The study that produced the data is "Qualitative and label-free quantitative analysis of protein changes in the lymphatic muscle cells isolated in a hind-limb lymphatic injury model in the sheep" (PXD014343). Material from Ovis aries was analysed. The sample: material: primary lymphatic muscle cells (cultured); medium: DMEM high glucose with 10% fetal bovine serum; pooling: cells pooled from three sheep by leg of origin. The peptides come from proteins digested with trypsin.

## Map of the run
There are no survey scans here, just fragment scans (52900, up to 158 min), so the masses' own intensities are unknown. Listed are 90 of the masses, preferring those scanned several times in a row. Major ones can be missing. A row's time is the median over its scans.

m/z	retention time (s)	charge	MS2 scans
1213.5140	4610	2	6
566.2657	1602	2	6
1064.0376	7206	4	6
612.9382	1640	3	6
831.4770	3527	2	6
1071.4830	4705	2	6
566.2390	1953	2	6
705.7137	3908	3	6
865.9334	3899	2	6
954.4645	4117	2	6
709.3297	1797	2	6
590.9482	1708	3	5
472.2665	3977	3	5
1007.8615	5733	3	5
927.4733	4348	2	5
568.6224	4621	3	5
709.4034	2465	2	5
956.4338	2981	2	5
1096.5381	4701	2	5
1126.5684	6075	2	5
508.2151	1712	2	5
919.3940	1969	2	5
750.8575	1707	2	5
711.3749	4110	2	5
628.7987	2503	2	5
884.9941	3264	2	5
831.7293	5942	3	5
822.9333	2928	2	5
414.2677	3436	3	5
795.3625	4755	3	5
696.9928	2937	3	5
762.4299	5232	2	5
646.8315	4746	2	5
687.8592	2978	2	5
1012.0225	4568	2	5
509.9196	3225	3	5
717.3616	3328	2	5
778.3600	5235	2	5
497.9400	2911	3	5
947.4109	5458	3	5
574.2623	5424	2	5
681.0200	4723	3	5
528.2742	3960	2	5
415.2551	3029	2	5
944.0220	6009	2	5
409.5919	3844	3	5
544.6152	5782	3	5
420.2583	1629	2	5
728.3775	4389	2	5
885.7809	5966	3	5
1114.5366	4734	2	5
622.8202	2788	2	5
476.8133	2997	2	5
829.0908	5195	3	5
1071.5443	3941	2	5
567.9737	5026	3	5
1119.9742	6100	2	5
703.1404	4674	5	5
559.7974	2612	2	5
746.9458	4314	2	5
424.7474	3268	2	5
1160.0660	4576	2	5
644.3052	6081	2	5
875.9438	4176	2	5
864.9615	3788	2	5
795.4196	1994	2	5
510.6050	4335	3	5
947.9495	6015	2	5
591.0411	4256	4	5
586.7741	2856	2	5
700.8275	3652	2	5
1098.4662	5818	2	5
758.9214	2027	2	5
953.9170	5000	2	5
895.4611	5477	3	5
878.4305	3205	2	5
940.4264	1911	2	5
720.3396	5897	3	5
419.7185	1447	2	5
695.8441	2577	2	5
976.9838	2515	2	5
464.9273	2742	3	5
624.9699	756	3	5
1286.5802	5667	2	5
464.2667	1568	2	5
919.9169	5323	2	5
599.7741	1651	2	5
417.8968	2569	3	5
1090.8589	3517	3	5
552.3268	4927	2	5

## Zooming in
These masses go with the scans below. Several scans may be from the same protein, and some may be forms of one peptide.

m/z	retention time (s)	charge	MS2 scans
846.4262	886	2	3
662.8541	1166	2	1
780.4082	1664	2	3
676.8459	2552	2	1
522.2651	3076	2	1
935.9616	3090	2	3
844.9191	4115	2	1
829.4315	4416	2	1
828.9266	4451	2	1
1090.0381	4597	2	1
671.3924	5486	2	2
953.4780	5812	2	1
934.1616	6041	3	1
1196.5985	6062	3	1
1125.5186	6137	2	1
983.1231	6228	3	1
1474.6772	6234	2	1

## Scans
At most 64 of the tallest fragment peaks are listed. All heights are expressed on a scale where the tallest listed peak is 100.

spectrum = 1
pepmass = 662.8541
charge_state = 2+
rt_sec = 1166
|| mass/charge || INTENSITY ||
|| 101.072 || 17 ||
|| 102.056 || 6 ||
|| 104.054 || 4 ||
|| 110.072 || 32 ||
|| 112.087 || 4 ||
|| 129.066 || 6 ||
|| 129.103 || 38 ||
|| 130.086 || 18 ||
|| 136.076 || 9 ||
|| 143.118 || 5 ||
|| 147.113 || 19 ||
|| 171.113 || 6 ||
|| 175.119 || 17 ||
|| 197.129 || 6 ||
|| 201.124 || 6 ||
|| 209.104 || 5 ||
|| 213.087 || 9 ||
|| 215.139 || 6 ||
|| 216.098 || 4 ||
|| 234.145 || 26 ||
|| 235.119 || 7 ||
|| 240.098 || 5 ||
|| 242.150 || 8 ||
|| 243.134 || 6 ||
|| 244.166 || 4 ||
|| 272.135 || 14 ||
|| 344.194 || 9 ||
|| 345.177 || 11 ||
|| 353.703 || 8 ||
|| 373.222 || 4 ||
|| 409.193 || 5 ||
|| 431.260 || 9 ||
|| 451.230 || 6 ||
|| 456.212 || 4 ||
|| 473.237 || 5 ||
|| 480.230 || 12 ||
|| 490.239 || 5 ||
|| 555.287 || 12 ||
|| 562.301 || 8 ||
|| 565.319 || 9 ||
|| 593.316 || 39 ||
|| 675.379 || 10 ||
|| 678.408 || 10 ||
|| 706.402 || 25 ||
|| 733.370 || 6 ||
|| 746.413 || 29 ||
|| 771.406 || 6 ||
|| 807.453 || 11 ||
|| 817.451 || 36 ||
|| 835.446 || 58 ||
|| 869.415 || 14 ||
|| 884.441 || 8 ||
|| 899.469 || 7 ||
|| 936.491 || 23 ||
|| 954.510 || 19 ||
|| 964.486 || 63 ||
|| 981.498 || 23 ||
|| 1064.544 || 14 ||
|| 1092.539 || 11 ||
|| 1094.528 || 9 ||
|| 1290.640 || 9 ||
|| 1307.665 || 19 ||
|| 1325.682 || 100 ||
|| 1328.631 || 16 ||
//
Annotation: 175.12 (y_1 +R), 562.30 (y_6), 675.38 (y_7 +L), 746.41 (y_8 +A), 817.45 (y_9 +A), 954.51 (y_10 +H), 243.13 (b_2 +EL), 936.49 (y_10-H2O), 490.24 (b_4-H2O), 102.06 (a_1), 215.14 (a_2), 216.10 (internal GSA), 242.15 (internal ALG), 101.07 (imm(Q)), 110.07 (imm(H)), 112.09 (imm(R-NH3))
Possible peptides:
* ELQHAALGSAATR (99%)
Source protein: Secretory carrier-associated membrane protein (JEQ12_000956, A0A836AGE8)

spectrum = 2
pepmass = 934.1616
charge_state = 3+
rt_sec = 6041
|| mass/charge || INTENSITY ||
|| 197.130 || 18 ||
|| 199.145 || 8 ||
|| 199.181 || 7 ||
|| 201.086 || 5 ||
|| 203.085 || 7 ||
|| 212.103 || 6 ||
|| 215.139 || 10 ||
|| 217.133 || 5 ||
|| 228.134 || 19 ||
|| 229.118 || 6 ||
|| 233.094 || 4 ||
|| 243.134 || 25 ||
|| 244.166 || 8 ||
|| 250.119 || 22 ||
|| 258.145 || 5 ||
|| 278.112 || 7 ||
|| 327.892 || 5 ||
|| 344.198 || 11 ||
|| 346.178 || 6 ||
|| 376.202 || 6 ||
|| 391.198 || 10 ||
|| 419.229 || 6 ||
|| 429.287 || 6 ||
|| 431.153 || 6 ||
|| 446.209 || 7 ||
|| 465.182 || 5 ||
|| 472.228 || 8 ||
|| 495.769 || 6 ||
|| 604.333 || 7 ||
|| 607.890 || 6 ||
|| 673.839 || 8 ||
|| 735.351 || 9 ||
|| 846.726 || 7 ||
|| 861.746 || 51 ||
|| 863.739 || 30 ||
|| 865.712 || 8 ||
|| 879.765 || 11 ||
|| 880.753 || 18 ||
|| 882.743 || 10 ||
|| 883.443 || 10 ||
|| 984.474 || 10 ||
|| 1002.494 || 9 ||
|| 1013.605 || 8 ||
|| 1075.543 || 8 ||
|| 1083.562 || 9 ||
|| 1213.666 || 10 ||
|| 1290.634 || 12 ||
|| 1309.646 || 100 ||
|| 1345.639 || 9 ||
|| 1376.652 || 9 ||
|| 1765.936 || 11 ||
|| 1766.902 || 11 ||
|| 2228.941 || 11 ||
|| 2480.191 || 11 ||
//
Annotation: 883.44 (y_8), 984.47 (y_9 +T), 1083.56 (y_10 +V), 1309.65 (y_12 +PE), 1765.94 (y_16), 243.13 (b_2 +LE), 215.14 (a_2), 344.20 (internal PVF), 391.20 (internal LNY)
Possible peptides:
* LEVLNYTSIPVFLPEVTIGAHQSDR as its M+2 isotope (70%)
* LEVLN[Deamidated]YTSIPVFLPEVTIGAHQSDR as its M+1 isotope (15%)
Source protein: NADH dehydrogenase [ubiquinone] 1 alpha subcomplex subunit 10, mitochondrial (JEQ12_000054, A0A8N7XJK5)

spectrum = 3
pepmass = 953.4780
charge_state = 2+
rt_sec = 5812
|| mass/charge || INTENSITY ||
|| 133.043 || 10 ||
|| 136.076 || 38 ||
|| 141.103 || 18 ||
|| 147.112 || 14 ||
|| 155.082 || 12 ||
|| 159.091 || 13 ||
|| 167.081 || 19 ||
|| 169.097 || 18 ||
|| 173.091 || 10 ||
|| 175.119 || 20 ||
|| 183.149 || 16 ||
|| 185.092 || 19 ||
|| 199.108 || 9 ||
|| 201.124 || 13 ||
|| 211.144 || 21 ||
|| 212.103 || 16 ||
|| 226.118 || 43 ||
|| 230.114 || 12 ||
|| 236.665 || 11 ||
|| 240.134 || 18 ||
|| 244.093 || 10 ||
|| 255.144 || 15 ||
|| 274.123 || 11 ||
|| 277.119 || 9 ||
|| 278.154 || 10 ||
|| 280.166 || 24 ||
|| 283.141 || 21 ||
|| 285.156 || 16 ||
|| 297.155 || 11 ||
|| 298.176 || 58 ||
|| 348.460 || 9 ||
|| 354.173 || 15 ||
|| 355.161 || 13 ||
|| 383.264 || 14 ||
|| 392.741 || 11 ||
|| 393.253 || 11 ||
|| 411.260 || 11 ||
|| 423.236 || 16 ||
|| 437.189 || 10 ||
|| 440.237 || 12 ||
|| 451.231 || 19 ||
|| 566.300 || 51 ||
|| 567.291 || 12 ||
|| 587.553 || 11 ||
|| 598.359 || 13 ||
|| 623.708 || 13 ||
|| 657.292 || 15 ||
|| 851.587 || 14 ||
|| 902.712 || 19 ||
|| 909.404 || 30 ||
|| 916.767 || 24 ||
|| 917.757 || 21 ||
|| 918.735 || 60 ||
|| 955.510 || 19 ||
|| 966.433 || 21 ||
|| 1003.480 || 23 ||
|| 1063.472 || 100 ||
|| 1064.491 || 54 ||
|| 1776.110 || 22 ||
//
Annotation: 147.11 (y_1 +K), 278.15 (y_2 +M), 909.40 (y_7), 966.43 (y_8 +G), 1063.47 (y_9 +P), 211.14 (b_2 +LP), 298.18 (b_3 +S), 411.26 (b_4 +L), 280.17 (b_3-H2O), 393.25 (b_4-H2O), 183.15 (a_2), 383.26 (a_4), 285.16 (internal LGN), 657.29 (internal PGPFEE)
Possible peptides:
* LPSLLGNFPGPFEEEMK as its M+1 isotope (98%)
Source protein: Acid ceramidase (JEQ12_013170, A0A835ZS07)

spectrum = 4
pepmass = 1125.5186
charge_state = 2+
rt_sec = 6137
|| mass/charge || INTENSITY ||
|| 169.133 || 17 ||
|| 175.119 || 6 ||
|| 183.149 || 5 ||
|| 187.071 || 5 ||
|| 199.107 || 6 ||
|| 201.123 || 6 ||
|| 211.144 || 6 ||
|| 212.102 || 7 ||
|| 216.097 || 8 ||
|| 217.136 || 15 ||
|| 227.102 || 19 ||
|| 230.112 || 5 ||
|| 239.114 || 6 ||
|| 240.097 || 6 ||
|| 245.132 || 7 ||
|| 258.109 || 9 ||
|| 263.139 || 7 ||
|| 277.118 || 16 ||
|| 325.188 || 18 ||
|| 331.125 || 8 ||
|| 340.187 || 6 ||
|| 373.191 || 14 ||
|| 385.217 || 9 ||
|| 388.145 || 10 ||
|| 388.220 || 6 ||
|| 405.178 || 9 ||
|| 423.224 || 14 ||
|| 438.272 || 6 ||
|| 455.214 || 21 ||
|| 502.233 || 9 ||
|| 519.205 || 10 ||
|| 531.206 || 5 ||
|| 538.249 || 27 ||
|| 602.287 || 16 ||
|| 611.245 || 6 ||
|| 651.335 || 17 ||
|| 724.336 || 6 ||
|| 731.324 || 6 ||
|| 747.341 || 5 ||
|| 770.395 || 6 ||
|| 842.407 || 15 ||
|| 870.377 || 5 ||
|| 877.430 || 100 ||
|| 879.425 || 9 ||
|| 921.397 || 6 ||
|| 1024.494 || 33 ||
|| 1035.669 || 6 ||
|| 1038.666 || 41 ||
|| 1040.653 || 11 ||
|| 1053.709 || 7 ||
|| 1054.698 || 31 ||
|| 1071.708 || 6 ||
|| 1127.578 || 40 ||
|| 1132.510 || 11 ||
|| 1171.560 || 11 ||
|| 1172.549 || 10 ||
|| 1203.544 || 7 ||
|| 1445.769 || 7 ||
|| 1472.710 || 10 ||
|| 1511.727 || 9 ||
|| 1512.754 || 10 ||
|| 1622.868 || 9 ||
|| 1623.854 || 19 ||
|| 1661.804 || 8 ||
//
Annotation: 423.22 (y_3 +FEK), 538.25 (y_4 +D), 651.34 (y_5 +I), 877.43 (y_7 +PE), 1024.49 (y_8 +F), 1171.56 (y_9 +F), 1472.71 (y_12 +SDV), 245.13 (b_2 +IM), 373.19 (b_3 +Q), 502.23 (b_4 +E), 217.14 (a_2), 340.19 (internal PEI), 405.18 (internal QEF), 455.21 (internal PEID), 731.32 (internal PEIDFE)
Possible peptides:
* IMQEFESDVFFPEIDFEK (99%)
Source protein: Dihydrofolate reductase (DHFR, A0AC11BWM6)

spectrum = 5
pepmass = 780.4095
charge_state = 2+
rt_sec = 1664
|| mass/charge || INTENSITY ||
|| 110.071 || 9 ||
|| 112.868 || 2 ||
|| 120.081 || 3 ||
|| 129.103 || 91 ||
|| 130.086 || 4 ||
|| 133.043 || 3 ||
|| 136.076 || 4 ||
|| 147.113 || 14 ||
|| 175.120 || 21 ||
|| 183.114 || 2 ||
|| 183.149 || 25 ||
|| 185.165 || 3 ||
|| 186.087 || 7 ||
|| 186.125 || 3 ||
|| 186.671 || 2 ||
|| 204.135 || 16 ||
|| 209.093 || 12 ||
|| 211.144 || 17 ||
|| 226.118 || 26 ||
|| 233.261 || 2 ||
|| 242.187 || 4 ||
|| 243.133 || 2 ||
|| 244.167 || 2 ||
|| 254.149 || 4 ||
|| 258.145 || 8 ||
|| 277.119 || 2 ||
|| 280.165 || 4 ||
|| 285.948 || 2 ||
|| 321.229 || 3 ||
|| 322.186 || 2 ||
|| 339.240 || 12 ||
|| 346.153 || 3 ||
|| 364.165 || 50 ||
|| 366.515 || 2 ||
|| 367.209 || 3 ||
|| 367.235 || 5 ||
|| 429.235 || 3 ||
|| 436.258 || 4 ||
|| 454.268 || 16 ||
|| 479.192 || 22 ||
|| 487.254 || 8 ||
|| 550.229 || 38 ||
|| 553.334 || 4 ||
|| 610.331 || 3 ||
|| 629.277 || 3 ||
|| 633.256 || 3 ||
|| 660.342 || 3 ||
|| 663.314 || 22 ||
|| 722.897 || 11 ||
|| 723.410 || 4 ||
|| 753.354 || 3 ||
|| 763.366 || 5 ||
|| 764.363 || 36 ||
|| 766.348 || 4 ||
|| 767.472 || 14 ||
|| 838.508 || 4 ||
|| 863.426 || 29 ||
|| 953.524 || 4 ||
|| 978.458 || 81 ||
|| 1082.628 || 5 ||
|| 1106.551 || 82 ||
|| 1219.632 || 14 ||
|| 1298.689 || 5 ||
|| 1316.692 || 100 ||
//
Annotation: 147.11 (y_1 +K), 204.14 (y_2 +G), 364.17 (y_3 +C[Carbamidomethyl]), 479.19 (y_4 +D), 550.23 (y_5 +A), 663.31 (y_6 +I), 764.36 (y_7 +T), 863.43 (y_8 +V), 978.46 (y_9 +D), 1106.55 (y_10 +K), 1219.63 (y_11 +L), 1316.69 (y_12 +P), 722.90 (y_13(2+) +K), 454.27 (b_4), 129.10 (y_1-H2O), 130.09 (y_1-NH3), 186.13 (y_2-H2O), 346.15 (y_3-H2O), 1298.69 (y_12-H2O), 226.12 (b_2-H2O), 436.26 (b_4-H2O), 183.15 (internal PL-CO), 211.14 (internal PL), 242.19 (internal LK), 339.24 (internal KPL), 429.24 (internal DVTI), 553.33 (internal PLKDV), 133.04 (imm(C(cam)))
Possible peptides:
* DKPLKDVTIADC[Carbamidomethyl]GK (99%)
Source protein: Peptidylprolyl isomerase B (PPIB, A0AC11CM63)

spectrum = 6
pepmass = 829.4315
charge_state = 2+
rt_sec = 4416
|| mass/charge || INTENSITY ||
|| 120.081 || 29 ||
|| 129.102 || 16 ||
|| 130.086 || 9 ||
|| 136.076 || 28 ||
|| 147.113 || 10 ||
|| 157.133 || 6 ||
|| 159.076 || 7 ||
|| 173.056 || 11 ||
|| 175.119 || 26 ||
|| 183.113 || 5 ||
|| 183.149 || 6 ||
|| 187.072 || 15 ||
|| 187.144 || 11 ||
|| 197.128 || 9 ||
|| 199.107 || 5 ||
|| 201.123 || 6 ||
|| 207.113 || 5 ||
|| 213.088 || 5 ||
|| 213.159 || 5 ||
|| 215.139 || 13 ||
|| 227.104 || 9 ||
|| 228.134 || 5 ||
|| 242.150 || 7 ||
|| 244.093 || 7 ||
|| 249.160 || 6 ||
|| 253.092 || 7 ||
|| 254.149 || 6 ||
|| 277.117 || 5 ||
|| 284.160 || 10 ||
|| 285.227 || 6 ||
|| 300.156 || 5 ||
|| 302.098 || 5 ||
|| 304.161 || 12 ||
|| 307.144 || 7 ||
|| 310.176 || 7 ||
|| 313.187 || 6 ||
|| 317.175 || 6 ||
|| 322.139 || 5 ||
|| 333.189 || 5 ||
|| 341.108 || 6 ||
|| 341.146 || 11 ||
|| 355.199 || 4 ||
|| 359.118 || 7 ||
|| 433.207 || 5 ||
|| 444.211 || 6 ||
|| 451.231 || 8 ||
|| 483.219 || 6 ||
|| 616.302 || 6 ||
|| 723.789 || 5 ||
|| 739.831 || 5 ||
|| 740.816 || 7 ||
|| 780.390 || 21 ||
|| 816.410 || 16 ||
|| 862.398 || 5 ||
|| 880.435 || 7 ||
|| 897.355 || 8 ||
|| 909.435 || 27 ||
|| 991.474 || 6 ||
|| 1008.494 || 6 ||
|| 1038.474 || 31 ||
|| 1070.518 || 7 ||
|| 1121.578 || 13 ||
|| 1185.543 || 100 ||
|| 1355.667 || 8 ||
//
Annotation: 147.11 (y_1 +K), 310.18 (y_2 +Y), 880.44 (y_7), 1008.49 (y_8 +Q), 1121.58 (y_9 +L), 1355.67 (y_11 +AY), 215.14 (b_2 +IT), 129.10 (y_1-H2O), 130.09 (y_1-NH3), 991.47 (y_8-NH3), 197.13 (b_2-H2O), 284.16 (b_3-H2O), 355.20 (b_4-H2O), 187.14 (a_2), 322.14 (internal SAY), 136.08 (imm(Y))
Possible peptides:
* ITSAYLQDIENVYK as its M+1 isotope (99%)
Source protein: NADH dehydrogenase [ubiquinone] 1 alpha subcomplex subunit 10, mitochondrial (JEQ12_000054, A0A8N7XJK5)

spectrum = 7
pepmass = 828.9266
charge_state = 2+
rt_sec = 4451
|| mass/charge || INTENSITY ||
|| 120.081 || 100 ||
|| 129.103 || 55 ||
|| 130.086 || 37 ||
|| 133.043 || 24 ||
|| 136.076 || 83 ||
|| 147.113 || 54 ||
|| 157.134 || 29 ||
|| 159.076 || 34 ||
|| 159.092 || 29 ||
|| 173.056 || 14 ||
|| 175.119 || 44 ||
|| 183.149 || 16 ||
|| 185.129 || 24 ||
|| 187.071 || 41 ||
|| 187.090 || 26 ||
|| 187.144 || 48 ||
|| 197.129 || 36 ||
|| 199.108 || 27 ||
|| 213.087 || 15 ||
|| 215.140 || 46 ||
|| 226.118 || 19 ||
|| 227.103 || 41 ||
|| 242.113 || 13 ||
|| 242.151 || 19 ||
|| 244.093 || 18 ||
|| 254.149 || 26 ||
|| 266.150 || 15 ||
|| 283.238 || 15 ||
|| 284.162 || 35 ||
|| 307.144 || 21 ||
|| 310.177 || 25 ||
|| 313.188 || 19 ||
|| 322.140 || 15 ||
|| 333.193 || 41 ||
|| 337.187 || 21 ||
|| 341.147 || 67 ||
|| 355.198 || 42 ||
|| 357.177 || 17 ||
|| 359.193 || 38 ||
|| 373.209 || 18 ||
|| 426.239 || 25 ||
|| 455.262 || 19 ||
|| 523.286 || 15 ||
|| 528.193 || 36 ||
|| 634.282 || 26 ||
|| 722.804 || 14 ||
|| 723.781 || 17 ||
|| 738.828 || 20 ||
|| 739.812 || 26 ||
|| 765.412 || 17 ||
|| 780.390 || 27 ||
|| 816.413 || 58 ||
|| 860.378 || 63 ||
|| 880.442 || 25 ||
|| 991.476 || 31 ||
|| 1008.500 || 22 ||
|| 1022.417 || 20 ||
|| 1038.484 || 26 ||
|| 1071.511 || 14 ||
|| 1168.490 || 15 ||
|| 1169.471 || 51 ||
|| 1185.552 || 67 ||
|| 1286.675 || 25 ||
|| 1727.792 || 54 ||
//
Annotation: 147.11 (y_1 +K), 310.18 (y_2 +Y), 523.29 (y_4 +NV), 765.41 (y_6 +IE), 880.44 (y_7 +D), 1008.50 (y_8 +Q), 215.14 (b_2 +IT), 373.21 (b_4 +SA), 129.10 (y_1-H2O), 130.09 (y_1-NH3), 991.48 (y_8-NH3), 197.13 (b_2-H2O), 284.16 (b_3-H2O), 355.20 (b_4-H2O), 187.14 (a_2), 322.14 (internal SAY), 357.18 (internal LQD), 136.08 (imm(Y))
Possible peptides:
* ITSAYLQDIENVYK (99%)
Source protein: NADH dehydrogenase [ubiquinone] 1 alpha subcomplex subunit 10, mitochondrial (JEQ12_000054, A0A8N7XJK5)

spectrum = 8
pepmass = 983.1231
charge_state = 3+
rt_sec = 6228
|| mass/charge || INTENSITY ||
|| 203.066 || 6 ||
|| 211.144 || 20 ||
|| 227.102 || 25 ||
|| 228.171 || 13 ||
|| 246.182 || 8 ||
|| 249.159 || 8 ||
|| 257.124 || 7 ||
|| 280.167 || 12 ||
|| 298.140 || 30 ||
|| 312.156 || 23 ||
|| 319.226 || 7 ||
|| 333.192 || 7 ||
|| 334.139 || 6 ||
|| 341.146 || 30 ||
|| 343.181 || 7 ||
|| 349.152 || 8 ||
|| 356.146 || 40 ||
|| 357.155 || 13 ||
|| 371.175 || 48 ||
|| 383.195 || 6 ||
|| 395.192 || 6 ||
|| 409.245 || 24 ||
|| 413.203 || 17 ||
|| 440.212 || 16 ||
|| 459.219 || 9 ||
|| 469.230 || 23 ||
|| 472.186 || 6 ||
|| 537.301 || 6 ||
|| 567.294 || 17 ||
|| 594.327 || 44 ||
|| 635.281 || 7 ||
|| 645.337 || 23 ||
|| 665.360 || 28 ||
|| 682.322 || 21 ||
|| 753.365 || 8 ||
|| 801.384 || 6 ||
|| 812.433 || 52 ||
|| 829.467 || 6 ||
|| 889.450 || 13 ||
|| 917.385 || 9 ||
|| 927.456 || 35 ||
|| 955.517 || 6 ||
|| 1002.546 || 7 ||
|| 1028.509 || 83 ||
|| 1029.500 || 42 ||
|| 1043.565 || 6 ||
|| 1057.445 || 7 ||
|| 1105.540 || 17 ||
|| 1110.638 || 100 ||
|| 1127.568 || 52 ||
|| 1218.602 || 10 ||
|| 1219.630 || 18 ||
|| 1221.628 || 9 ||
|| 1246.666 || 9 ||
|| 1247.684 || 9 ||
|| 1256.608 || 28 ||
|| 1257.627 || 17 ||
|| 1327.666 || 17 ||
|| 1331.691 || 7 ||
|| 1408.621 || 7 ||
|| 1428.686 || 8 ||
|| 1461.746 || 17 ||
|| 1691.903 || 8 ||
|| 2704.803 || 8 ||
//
Annotation: 246.18 (y_2 +VK), 409.25 (y_3 +Y), 537.30 (y_4 +Q), 594.33 (y_5 +G), 665.36 (y_6 +A), 812.43 (y_7 +F), 927.46 (y_8 +D), 1028.51 (y_9 +T), 1127.57 (y_10 +V), 1256.61 (y_11 +E), 1327.67 (y_12 +A), 1428.69 (y_13 +T), 203.07 (b_2 +DS), 413.20 (b_4 +LP), 228.17 (y_2-H2O), 298.14 (b_3-H2O), 395.19 (b_4-H2O), 257.12 (internal AGQ), 312.16 (internal PVD), 334.14 (internal DFA), 349.15 (internal GQY), 371.18 (internal PIC[Carbamidomethyl]), 383.20 (internal PVDA), 472.19 (internal C[Carbamidomethyl]PVD), 567.29 (internal PIC[Carbamidomethyl]PV), 682.32 (internal PIC[Carbamidomethyl]PVD)
Possible peptides:
* DSLPIC[Carbamidomethyl]PVDASGC[Carbamidomethyl]FTAEVTDFAGQYVK (99%)
Source protein: Isoleucine--tRNA ligase, cytoplasmic (JEQ12_008844, A0A6P3T845)

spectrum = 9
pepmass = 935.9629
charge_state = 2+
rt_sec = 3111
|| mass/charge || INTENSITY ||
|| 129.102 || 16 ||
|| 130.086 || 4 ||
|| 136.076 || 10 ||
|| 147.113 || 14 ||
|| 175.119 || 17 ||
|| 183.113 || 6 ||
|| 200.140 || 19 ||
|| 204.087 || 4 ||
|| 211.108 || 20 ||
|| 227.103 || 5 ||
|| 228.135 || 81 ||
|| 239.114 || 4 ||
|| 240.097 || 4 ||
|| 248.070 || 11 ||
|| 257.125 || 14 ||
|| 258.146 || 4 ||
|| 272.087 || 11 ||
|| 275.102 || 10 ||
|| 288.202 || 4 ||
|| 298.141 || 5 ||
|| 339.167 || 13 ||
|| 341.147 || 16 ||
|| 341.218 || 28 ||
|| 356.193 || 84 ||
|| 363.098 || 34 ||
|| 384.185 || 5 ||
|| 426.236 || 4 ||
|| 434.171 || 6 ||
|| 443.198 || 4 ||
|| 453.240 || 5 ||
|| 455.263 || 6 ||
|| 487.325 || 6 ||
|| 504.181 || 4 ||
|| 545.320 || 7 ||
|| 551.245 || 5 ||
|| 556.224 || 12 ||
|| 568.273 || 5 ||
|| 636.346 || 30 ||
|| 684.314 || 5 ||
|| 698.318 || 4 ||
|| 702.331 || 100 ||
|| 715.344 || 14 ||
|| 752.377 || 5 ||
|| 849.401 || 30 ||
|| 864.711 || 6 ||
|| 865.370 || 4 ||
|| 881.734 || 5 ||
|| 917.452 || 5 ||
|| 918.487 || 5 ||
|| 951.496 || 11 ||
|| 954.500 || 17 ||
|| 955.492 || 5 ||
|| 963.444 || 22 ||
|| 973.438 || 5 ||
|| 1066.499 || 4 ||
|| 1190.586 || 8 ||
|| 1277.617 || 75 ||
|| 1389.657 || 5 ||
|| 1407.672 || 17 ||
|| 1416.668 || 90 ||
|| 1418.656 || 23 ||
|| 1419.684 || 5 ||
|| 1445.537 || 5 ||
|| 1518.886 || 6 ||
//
Annotation: 147.11 (y_1 +K), 702.33 (y_6), 849.40 (y_7 +F), 963.44 (y_8 +N), 1416.67 (y_12), 228.14 (b_2 +VQ), 356.19 (b_3 +Q), 455.26 (b_4 +V), 129.10 (y_1-H2O), 130.09 (y_1-NH3), 258.15 (y_2-H2O), 684.31 (y_6-H2O), 211.11 (b_2-NH3), 339.17 (b_3-NH3), 200.14 (a_2), 227.10 (internal PE), 257.13 (internal QQ), 298.14 (internal PAE), 341.15 (internal PEN), 556.22 (internal PAEEE), 568.27 (internal PENIN), 715.34 (internal PENINF)
Possible peptides:
* VQQVPENINFPAEEEK (99%)
Source protein: Isoleucine--tRNA ligase, cytoplasmic (JEQ12_008844, A0A6P3T845)
Another precursor seems to contribute: SC[Carbamidomethyl]DVEPNDTVDALYNR [z=2] - 175.12 (y_1), 248.07 (b_2), 363.10 (b_3), 636.35 (y_5), 951.50 (y_8), 1277.62 (y_11)

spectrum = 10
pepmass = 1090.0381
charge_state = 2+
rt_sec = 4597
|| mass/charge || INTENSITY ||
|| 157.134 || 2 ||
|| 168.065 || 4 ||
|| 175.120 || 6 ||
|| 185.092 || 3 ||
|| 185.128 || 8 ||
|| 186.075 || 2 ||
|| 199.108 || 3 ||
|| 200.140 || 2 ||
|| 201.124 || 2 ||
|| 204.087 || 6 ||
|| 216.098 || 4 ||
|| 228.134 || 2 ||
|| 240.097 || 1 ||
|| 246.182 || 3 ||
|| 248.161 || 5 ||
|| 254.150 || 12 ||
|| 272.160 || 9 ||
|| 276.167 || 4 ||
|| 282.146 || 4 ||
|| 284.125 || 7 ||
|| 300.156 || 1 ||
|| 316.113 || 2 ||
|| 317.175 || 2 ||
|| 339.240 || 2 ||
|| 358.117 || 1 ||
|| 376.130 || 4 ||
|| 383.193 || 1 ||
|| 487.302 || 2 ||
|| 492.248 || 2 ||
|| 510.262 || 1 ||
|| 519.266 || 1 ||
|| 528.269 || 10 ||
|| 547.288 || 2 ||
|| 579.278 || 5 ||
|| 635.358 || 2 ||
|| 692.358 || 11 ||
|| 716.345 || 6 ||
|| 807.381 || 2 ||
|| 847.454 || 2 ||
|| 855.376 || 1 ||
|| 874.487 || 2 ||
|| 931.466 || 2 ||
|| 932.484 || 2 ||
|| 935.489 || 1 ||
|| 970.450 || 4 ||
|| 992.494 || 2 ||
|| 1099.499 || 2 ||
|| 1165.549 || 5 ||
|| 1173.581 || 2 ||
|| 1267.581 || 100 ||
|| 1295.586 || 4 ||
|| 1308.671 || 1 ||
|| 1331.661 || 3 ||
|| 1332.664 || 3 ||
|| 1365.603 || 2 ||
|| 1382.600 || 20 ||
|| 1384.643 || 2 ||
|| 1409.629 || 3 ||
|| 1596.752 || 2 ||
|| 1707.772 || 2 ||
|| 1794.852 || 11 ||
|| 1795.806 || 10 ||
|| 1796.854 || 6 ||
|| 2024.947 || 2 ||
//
Annotation: 175.12 (y_1 +R), 276.17 (y_2 +T), 492.25 (y_4 +SE), 579.28 (y_5 +S), 692.36 (y_6 +I), 807.38 (y_7 +D), 970.45 (y_8 +Y), 1099.50 (y_9 +E), 1267.58 (y_11 +PA), 1382.60 (y_12 +D), 1596.75 (y_14 +TL), 1794.85 (y_16 +PT), 185.13 (b_2 +LA), 272.16 (b_3 +S), 1365.60 (y_12-NH3), 254.15 (b_3-H2O), 157.13 (a_2), 199.11 (internal PT), 201.12 (internal SL), 282.15 (internal PTT-H2O), 284.13 (internal DPA), 300.16 (internal PTT), 528.27 (internal PTTLD)
Possible peptides:
* LASLPTTLDPAEYDISSETR (99%)
Source protein: NADH dehydrogenase [ubiquinone] 1 beta subcomplex subunit 4 (JEQ12_001402, A0A6P3E071)

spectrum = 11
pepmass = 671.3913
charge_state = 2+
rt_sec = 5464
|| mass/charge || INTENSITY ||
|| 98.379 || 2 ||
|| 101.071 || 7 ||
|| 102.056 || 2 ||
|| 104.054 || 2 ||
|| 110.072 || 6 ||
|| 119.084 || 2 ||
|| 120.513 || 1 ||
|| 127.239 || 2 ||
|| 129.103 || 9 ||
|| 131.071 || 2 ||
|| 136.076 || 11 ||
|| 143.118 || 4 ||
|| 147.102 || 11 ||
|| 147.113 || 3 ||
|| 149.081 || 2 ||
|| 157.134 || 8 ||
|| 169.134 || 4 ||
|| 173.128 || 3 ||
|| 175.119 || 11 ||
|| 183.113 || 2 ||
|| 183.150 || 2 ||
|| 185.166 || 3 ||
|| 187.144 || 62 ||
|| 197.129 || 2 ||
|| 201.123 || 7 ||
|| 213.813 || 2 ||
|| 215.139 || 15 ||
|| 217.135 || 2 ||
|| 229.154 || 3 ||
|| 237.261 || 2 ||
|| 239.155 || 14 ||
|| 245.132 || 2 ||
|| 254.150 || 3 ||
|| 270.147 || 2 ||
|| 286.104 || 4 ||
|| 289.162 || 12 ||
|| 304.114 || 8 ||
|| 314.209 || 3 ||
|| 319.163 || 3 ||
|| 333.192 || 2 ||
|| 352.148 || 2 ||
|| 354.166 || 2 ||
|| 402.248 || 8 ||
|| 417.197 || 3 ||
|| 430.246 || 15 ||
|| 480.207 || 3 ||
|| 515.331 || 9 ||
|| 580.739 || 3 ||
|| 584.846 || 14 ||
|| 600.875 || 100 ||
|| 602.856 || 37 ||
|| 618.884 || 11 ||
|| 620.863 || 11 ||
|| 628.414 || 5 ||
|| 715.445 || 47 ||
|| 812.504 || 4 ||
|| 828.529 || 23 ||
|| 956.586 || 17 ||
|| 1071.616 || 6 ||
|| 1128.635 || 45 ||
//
Annotation: 147.11 (y_1 +K), 333.19 (y_2 +W), 430.25 (y_3 +P), 812.50 (y_7), 620.86 (y_11(2+)), 304.11 (b_3 +TSD), 417.20 (b_4 +L), 129.10 (y_1-H2O), 286.10 (b_3-H2O)
Possible peptides:
* TSDLIVLGLPWK (75%)
Source protein: TAR DNA-binding protein 43 (JEQ12_003711, A0A6P7EJF2), if the peptide is right
Another precursor seems to contribute: TLGDQLSLLLGGR [z=2] - 175.12 (y_1), 215.14 (b_2), 289.16 (y_3), 402.25 (y_4), 515.33 (y_5), 628.41 (y_6), 715.45 (y_7), 828.53 (y_8), 956.59 (y_9), 1071.62 (y_10), 1128.64 (y_11)

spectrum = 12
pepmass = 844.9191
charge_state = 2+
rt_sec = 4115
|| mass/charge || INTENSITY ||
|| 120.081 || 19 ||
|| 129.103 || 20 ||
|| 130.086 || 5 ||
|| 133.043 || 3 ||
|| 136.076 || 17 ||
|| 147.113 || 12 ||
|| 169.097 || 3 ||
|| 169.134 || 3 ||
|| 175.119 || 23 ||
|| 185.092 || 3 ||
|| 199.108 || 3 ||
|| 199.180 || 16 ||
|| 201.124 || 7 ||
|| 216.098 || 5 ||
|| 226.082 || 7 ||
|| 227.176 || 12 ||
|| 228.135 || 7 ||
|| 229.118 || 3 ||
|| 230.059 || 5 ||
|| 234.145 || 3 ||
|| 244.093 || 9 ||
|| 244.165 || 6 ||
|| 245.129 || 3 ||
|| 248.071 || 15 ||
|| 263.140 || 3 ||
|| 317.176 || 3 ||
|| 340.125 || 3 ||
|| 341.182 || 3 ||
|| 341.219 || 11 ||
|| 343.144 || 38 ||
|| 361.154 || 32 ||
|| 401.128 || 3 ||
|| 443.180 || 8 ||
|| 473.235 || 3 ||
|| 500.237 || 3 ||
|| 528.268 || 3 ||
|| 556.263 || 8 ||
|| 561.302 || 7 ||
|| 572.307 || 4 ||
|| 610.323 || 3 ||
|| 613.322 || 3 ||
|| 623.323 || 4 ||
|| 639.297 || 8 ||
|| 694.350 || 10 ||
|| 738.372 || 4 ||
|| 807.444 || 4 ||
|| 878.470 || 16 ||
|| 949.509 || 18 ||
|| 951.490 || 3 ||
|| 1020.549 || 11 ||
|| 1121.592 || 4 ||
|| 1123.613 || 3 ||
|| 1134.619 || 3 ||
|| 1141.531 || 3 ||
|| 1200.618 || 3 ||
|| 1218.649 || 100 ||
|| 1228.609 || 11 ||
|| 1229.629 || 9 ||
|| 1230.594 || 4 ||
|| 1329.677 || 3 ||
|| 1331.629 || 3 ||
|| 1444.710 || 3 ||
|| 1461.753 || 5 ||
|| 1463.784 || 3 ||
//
Annotation: 147.11 (y_1 +K), 473.24 (y_3 +YY), 572.31 (y_4 +V), 1228.61 (y_10), 248.07 (b_2 +C[Carbamidomethyl]S), 361.15 (b_3 +L), 129.10 (y_1-H2O), 130.09 (y_1-NH3), 230.06 (b_2-H2O), 343.14 (b_3-H2O), 133.04 (a_1), 443.18 (internal PTDE), 556.26 (internal PTDEI), 136.08 (imm(Y))
Possible peptides:
* C[Carbamidomethyl]SLVPTDEITVYYK as its M+1 isotope (85%)
Source protein: Isoleucine--tRNA ligase, cytoplasmic (JEQ12_008844, A0A6P3T845)

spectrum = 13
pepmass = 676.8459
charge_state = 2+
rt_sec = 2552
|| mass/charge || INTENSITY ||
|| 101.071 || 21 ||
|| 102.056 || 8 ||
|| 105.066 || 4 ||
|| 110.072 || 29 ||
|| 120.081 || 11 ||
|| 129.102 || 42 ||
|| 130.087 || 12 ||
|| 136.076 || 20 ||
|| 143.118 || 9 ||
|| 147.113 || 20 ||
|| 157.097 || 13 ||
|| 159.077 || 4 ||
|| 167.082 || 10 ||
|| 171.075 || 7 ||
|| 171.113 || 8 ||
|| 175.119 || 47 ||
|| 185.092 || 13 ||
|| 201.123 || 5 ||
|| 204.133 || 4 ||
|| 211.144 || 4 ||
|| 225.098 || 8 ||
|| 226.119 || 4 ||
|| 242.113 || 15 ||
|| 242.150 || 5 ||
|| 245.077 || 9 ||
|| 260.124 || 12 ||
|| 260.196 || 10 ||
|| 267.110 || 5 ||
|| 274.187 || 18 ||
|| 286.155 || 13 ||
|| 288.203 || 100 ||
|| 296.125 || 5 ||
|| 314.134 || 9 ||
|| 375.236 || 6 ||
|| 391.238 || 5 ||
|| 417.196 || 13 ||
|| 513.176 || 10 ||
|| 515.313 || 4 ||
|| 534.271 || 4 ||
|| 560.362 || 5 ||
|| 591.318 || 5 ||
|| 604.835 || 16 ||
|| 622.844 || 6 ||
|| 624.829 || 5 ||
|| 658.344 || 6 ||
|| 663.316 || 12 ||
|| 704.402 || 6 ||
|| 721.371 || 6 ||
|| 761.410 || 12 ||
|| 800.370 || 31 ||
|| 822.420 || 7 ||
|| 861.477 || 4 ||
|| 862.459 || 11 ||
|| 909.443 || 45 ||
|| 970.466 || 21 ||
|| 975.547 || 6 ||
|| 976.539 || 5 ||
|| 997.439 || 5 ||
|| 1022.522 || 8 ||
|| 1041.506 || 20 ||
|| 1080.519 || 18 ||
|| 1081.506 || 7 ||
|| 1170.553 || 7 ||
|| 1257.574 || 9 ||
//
Annotation: 175.12 (y_1 +R), 375.24 (y_3 +IS), 721.37 (y_7), 822.42 (y_8 +T), 909.44 (y_9 +S), 1022.52 (y_10 +L), 260.12 (b_3 +TSA), 171.08 (b_2-H2O), 242.11 (b_3-H2O)
Possible peptides:
* TSAALSTMGSAISR (99%)
Source protein: TPD52 like 2 (TPD52L2, A0AC11BGJ2)

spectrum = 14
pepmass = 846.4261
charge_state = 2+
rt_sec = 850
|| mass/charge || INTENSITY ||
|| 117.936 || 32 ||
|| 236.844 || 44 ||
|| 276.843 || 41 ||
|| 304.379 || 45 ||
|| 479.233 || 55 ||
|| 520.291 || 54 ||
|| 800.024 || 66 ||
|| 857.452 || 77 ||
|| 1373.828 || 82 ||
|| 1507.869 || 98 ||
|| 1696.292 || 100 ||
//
Annotation: 857.45 (y_9), 479.23 (b_5)
Possible peptides:
* AAQAHENIIHSSGATGK (60%)
Source protein: Quinone oxidoreductase (JEQ12_000460, A0A6P3DYF0), if the peptide is right

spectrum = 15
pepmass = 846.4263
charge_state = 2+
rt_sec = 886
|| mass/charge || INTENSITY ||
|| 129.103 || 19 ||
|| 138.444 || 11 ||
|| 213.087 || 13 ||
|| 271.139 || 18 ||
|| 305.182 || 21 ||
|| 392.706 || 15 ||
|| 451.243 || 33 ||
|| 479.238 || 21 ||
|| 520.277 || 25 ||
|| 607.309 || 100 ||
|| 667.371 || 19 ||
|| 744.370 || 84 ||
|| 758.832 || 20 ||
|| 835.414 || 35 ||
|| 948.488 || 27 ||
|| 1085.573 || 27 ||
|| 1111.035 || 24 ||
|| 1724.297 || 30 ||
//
Annotation: 305.18 (y_3 +TGK), 520.28 (y_6 +SGA), 607.31 (y_7 +S), 744.37 (y_8 +H), 271.14 (b_3 +AAQ), 479.24 (b_5 +AH), 835.41 (b_8 +ENI), 948.49 (b_9 +I), 1085.57 (b_10 +H), 129.10 (y_1-H2O), 451.24 (a_5)
Possible peptides:
* AAQAHENIIHSSGATGK (90%)
Source protein: Quinone oxidoreductase (JEQ12_000460, A0A6P3DYF0)

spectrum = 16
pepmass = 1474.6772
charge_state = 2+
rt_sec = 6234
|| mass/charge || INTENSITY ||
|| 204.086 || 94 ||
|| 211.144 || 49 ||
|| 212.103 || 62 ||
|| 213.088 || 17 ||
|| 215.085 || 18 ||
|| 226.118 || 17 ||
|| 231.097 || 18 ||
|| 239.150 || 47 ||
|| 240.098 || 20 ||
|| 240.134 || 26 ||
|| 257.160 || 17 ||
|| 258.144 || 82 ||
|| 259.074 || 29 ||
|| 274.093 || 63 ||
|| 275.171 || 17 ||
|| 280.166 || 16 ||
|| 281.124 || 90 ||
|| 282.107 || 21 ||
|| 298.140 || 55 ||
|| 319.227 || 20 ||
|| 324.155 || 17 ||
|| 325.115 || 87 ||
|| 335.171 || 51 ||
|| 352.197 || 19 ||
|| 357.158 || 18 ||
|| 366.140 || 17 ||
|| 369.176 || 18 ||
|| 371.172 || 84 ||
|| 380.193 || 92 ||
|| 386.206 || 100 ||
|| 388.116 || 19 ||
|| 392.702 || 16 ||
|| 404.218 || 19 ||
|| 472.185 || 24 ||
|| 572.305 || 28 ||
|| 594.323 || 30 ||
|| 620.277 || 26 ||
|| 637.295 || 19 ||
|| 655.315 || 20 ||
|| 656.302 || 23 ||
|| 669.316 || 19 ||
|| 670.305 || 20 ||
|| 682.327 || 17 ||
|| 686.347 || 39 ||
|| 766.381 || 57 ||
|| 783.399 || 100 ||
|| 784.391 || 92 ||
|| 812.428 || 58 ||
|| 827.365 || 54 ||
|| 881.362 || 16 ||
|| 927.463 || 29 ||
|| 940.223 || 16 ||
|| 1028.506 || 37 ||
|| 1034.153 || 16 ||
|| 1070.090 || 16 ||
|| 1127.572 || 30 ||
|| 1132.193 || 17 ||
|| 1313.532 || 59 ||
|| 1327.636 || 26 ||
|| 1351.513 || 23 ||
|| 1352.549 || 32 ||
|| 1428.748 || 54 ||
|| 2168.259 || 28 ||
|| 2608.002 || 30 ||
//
Annotation: 594.32 (y_5), 812.43 (y_7 +FA), 927.46 (y_8 +D), 1028.51 (y_9 +T), 1127.57 (y_10 +V), 1327.64 (y_12 +AE), 298.14 (b_3-H2O)
Possible peptides:
* DSLPIC[Carbamidomethyl]PVDASGC[Carbamidomethyl]FTAEVTDFAGQYVK as its M+1 isotope (60%)
Source protein: Isoleucine--tRNA ligase, cytoplasmic (JEQ12_008844, A0A6P3T845), if the peptide is right

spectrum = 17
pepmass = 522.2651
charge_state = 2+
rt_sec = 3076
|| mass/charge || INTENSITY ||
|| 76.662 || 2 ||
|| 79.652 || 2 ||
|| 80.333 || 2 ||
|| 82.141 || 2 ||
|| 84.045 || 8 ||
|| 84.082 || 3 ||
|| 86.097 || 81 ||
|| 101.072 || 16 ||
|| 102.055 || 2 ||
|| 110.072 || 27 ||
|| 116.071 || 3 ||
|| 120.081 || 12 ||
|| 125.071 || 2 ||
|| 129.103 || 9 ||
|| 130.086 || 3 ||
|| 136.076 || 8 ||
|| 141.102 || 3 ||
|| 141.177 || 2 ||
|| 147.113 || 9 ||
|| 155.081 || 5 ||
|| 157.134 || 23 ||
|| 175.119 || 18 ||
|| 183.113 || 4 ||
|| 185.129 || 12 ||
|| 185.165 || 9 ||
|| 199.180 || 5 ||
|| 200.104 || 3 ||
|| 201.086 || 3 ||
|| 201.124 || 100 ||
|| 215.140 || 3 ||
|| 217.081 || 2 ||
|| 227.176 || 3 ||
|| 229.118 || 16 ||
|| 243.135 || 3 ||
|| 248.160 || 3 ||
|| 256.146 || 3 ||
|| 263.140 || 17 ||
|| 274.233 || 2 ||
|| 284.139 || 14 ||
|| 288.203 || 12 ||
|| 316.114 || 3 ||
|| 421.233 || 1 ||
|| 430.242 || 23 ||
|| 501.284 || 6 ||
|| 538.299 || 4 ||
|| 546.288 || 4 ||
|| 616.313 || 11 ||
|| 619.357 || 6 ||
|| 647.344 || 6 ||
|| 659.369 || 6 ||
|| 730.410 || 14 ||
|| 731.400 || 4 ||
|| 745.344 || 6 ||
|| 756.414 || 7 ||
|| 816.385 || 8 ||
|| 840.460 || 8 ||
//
Annotation: none made
Possible peptides: not identified

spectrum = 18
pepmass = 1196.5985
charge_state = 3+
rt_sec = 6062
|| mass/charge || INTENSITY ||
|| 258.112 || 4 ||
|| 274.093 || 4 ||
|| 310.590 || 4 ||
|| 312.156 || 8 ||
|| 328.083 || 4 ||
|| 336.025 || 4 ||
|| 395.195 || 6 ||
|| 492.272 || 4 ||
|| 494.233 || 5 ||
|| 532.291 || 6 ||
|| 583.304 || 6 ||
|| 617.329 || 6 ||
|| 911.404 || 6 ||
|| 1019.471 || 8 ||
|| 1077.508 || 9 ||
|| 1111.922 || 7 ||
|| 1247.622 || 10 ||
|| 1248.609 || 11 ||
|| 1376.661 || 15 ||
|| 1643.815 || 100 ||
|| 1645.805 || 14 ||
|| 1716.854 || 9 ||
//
Annotation: 617.33 (y_5), 1077.51 (y_9), 1247.62 (y_11 +GL), 1376.66 (y_12 +E), 1643.82 (y_15 +PAV), 1019.47 (b_10), 312.16 (internal DVP)
Possible peptides:
* GLLSDSMTDVPVDTAVAAQAPAVEGLTETEAEELR as its M+2 isotope (60%)
Source protein: TPD52 like 2 (TPD52L2, A0AC11BGJ2), if the peptide is right

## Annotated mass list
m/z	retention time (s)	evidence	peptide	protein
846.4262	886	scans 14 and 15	AAQAHENIIHSSGATGK	Quinone oxidoreductase (A0A6P3DYF0)
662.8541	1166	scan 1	ELQHAALGSAATR	Secretory carrier-associated membrane protein (A0A836AGE8)
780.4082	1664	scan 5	DKPLKDVTIADC[Carbamidomethyl]GK	PPIB
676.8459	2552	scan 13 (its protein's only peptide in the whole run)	TSAALSTMGSAISR	TPD52L2 (rests on one peptide)
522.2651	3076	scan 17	not assigned	-
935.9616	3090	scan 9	VQQVPENINFPAEEEK	Isoleucine--tRNA ligase, cytoplasmic (A0A6P3T845)
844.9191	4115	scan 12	C[Carbamidomethyl]SLVPTDEITVYYK as its M+1 isotope	Isoleucine--tRNA ligase, cytoplasmic (A0A6P3T845)
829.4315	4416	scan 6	ITSAYLQDIENVYK as its M+1 isotope	NADH dehydrogenase [ubiquinone] 1 alpha subcomplex subunit 10, mitochondrial (A0A8N7XJK5)
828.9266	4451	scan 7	ITSAYLQDIENVYK	NADH dehydrogenase [ubiquinone] 1 alpha subcomplex subunit 10, mitochondrial (A0A8N7XJK5)
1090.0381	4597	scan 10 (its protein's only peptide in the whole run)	LASLPTTLDPAEYDISSETR	NADH dehydrogenase [ubiquinone] 1 beta subcomplex subunit 4 (A0A6P3E071) (rests on one peptide)
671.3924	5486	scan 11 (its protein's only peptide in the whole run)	TSDLIVLGLPWK (uncertain)	TAR DNA-binding protein 43 (A0A6P7EJF2), if the peptide is right (rests on one peptide)
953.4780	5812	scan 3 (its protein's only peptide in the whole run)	LPSLLGNFPGPFEEEMK as its M+1 isotope	Acid ceramidase (A0A835ZS07) (rests on one peptide)
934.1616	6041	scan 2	LEVLNYTSIPVFLPEVTIGAHQSDR as its M+2 isotope (uncertain)	NADH dehydrogenase [ubiquinone] 1 alpha subcomplex subunit 10, mitochondrial (A0A8N7XJK5)
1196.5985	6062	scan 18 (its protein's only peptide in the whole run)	GLLSDSMTDVPVDTAVAAQAPAVEGLTETEAEELR as its M+2 isotope (uncertain)	TPD52L2, if the peptide is right (rests on one peptide)
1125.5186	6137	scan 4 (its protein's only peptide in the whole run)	IMQEFESDVFFPEIDFEK	DHFR (rests on one peptide)
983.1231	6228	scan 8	DSLPIC[Carbamidomethyl]PVDASGC[Carbamidomethyl]FTAEVTDFAGQYVK	Isoleucine--tRNA ligase, cytoplasmic (A0A6P3T845)
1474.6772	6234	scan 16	DSLPIC[Carbamidomethyl]PVDASGC[Carbamidomethyl]FTAEVTDFAGQYVK as its M+1 isotope (uncertain)	Isoleucine--tRNA ligase, cytoplasmic (A0A6P3T845), if the peptide is right

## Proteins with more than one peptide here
- Scans 2, 6 and 7: 2 peptides of NADH dehydrogenase [ubiquinone] 1 alpha subcomplex subunit 10, mitochondrial (JEQ12_000054, A0A8N7XJK5). These scans cover residues 229-242 and 302-326 of its 355 residues.
- Scans 8, 9 and 12: 3 peptides of Isoleucine--tRNA ligase, cytoplasmic (JEQ12_008844, A0A6P3T845). These scans cover residues 2-17, 345-371 and 1001-1014 of its 1262 residues. Scan 16 may belong here too.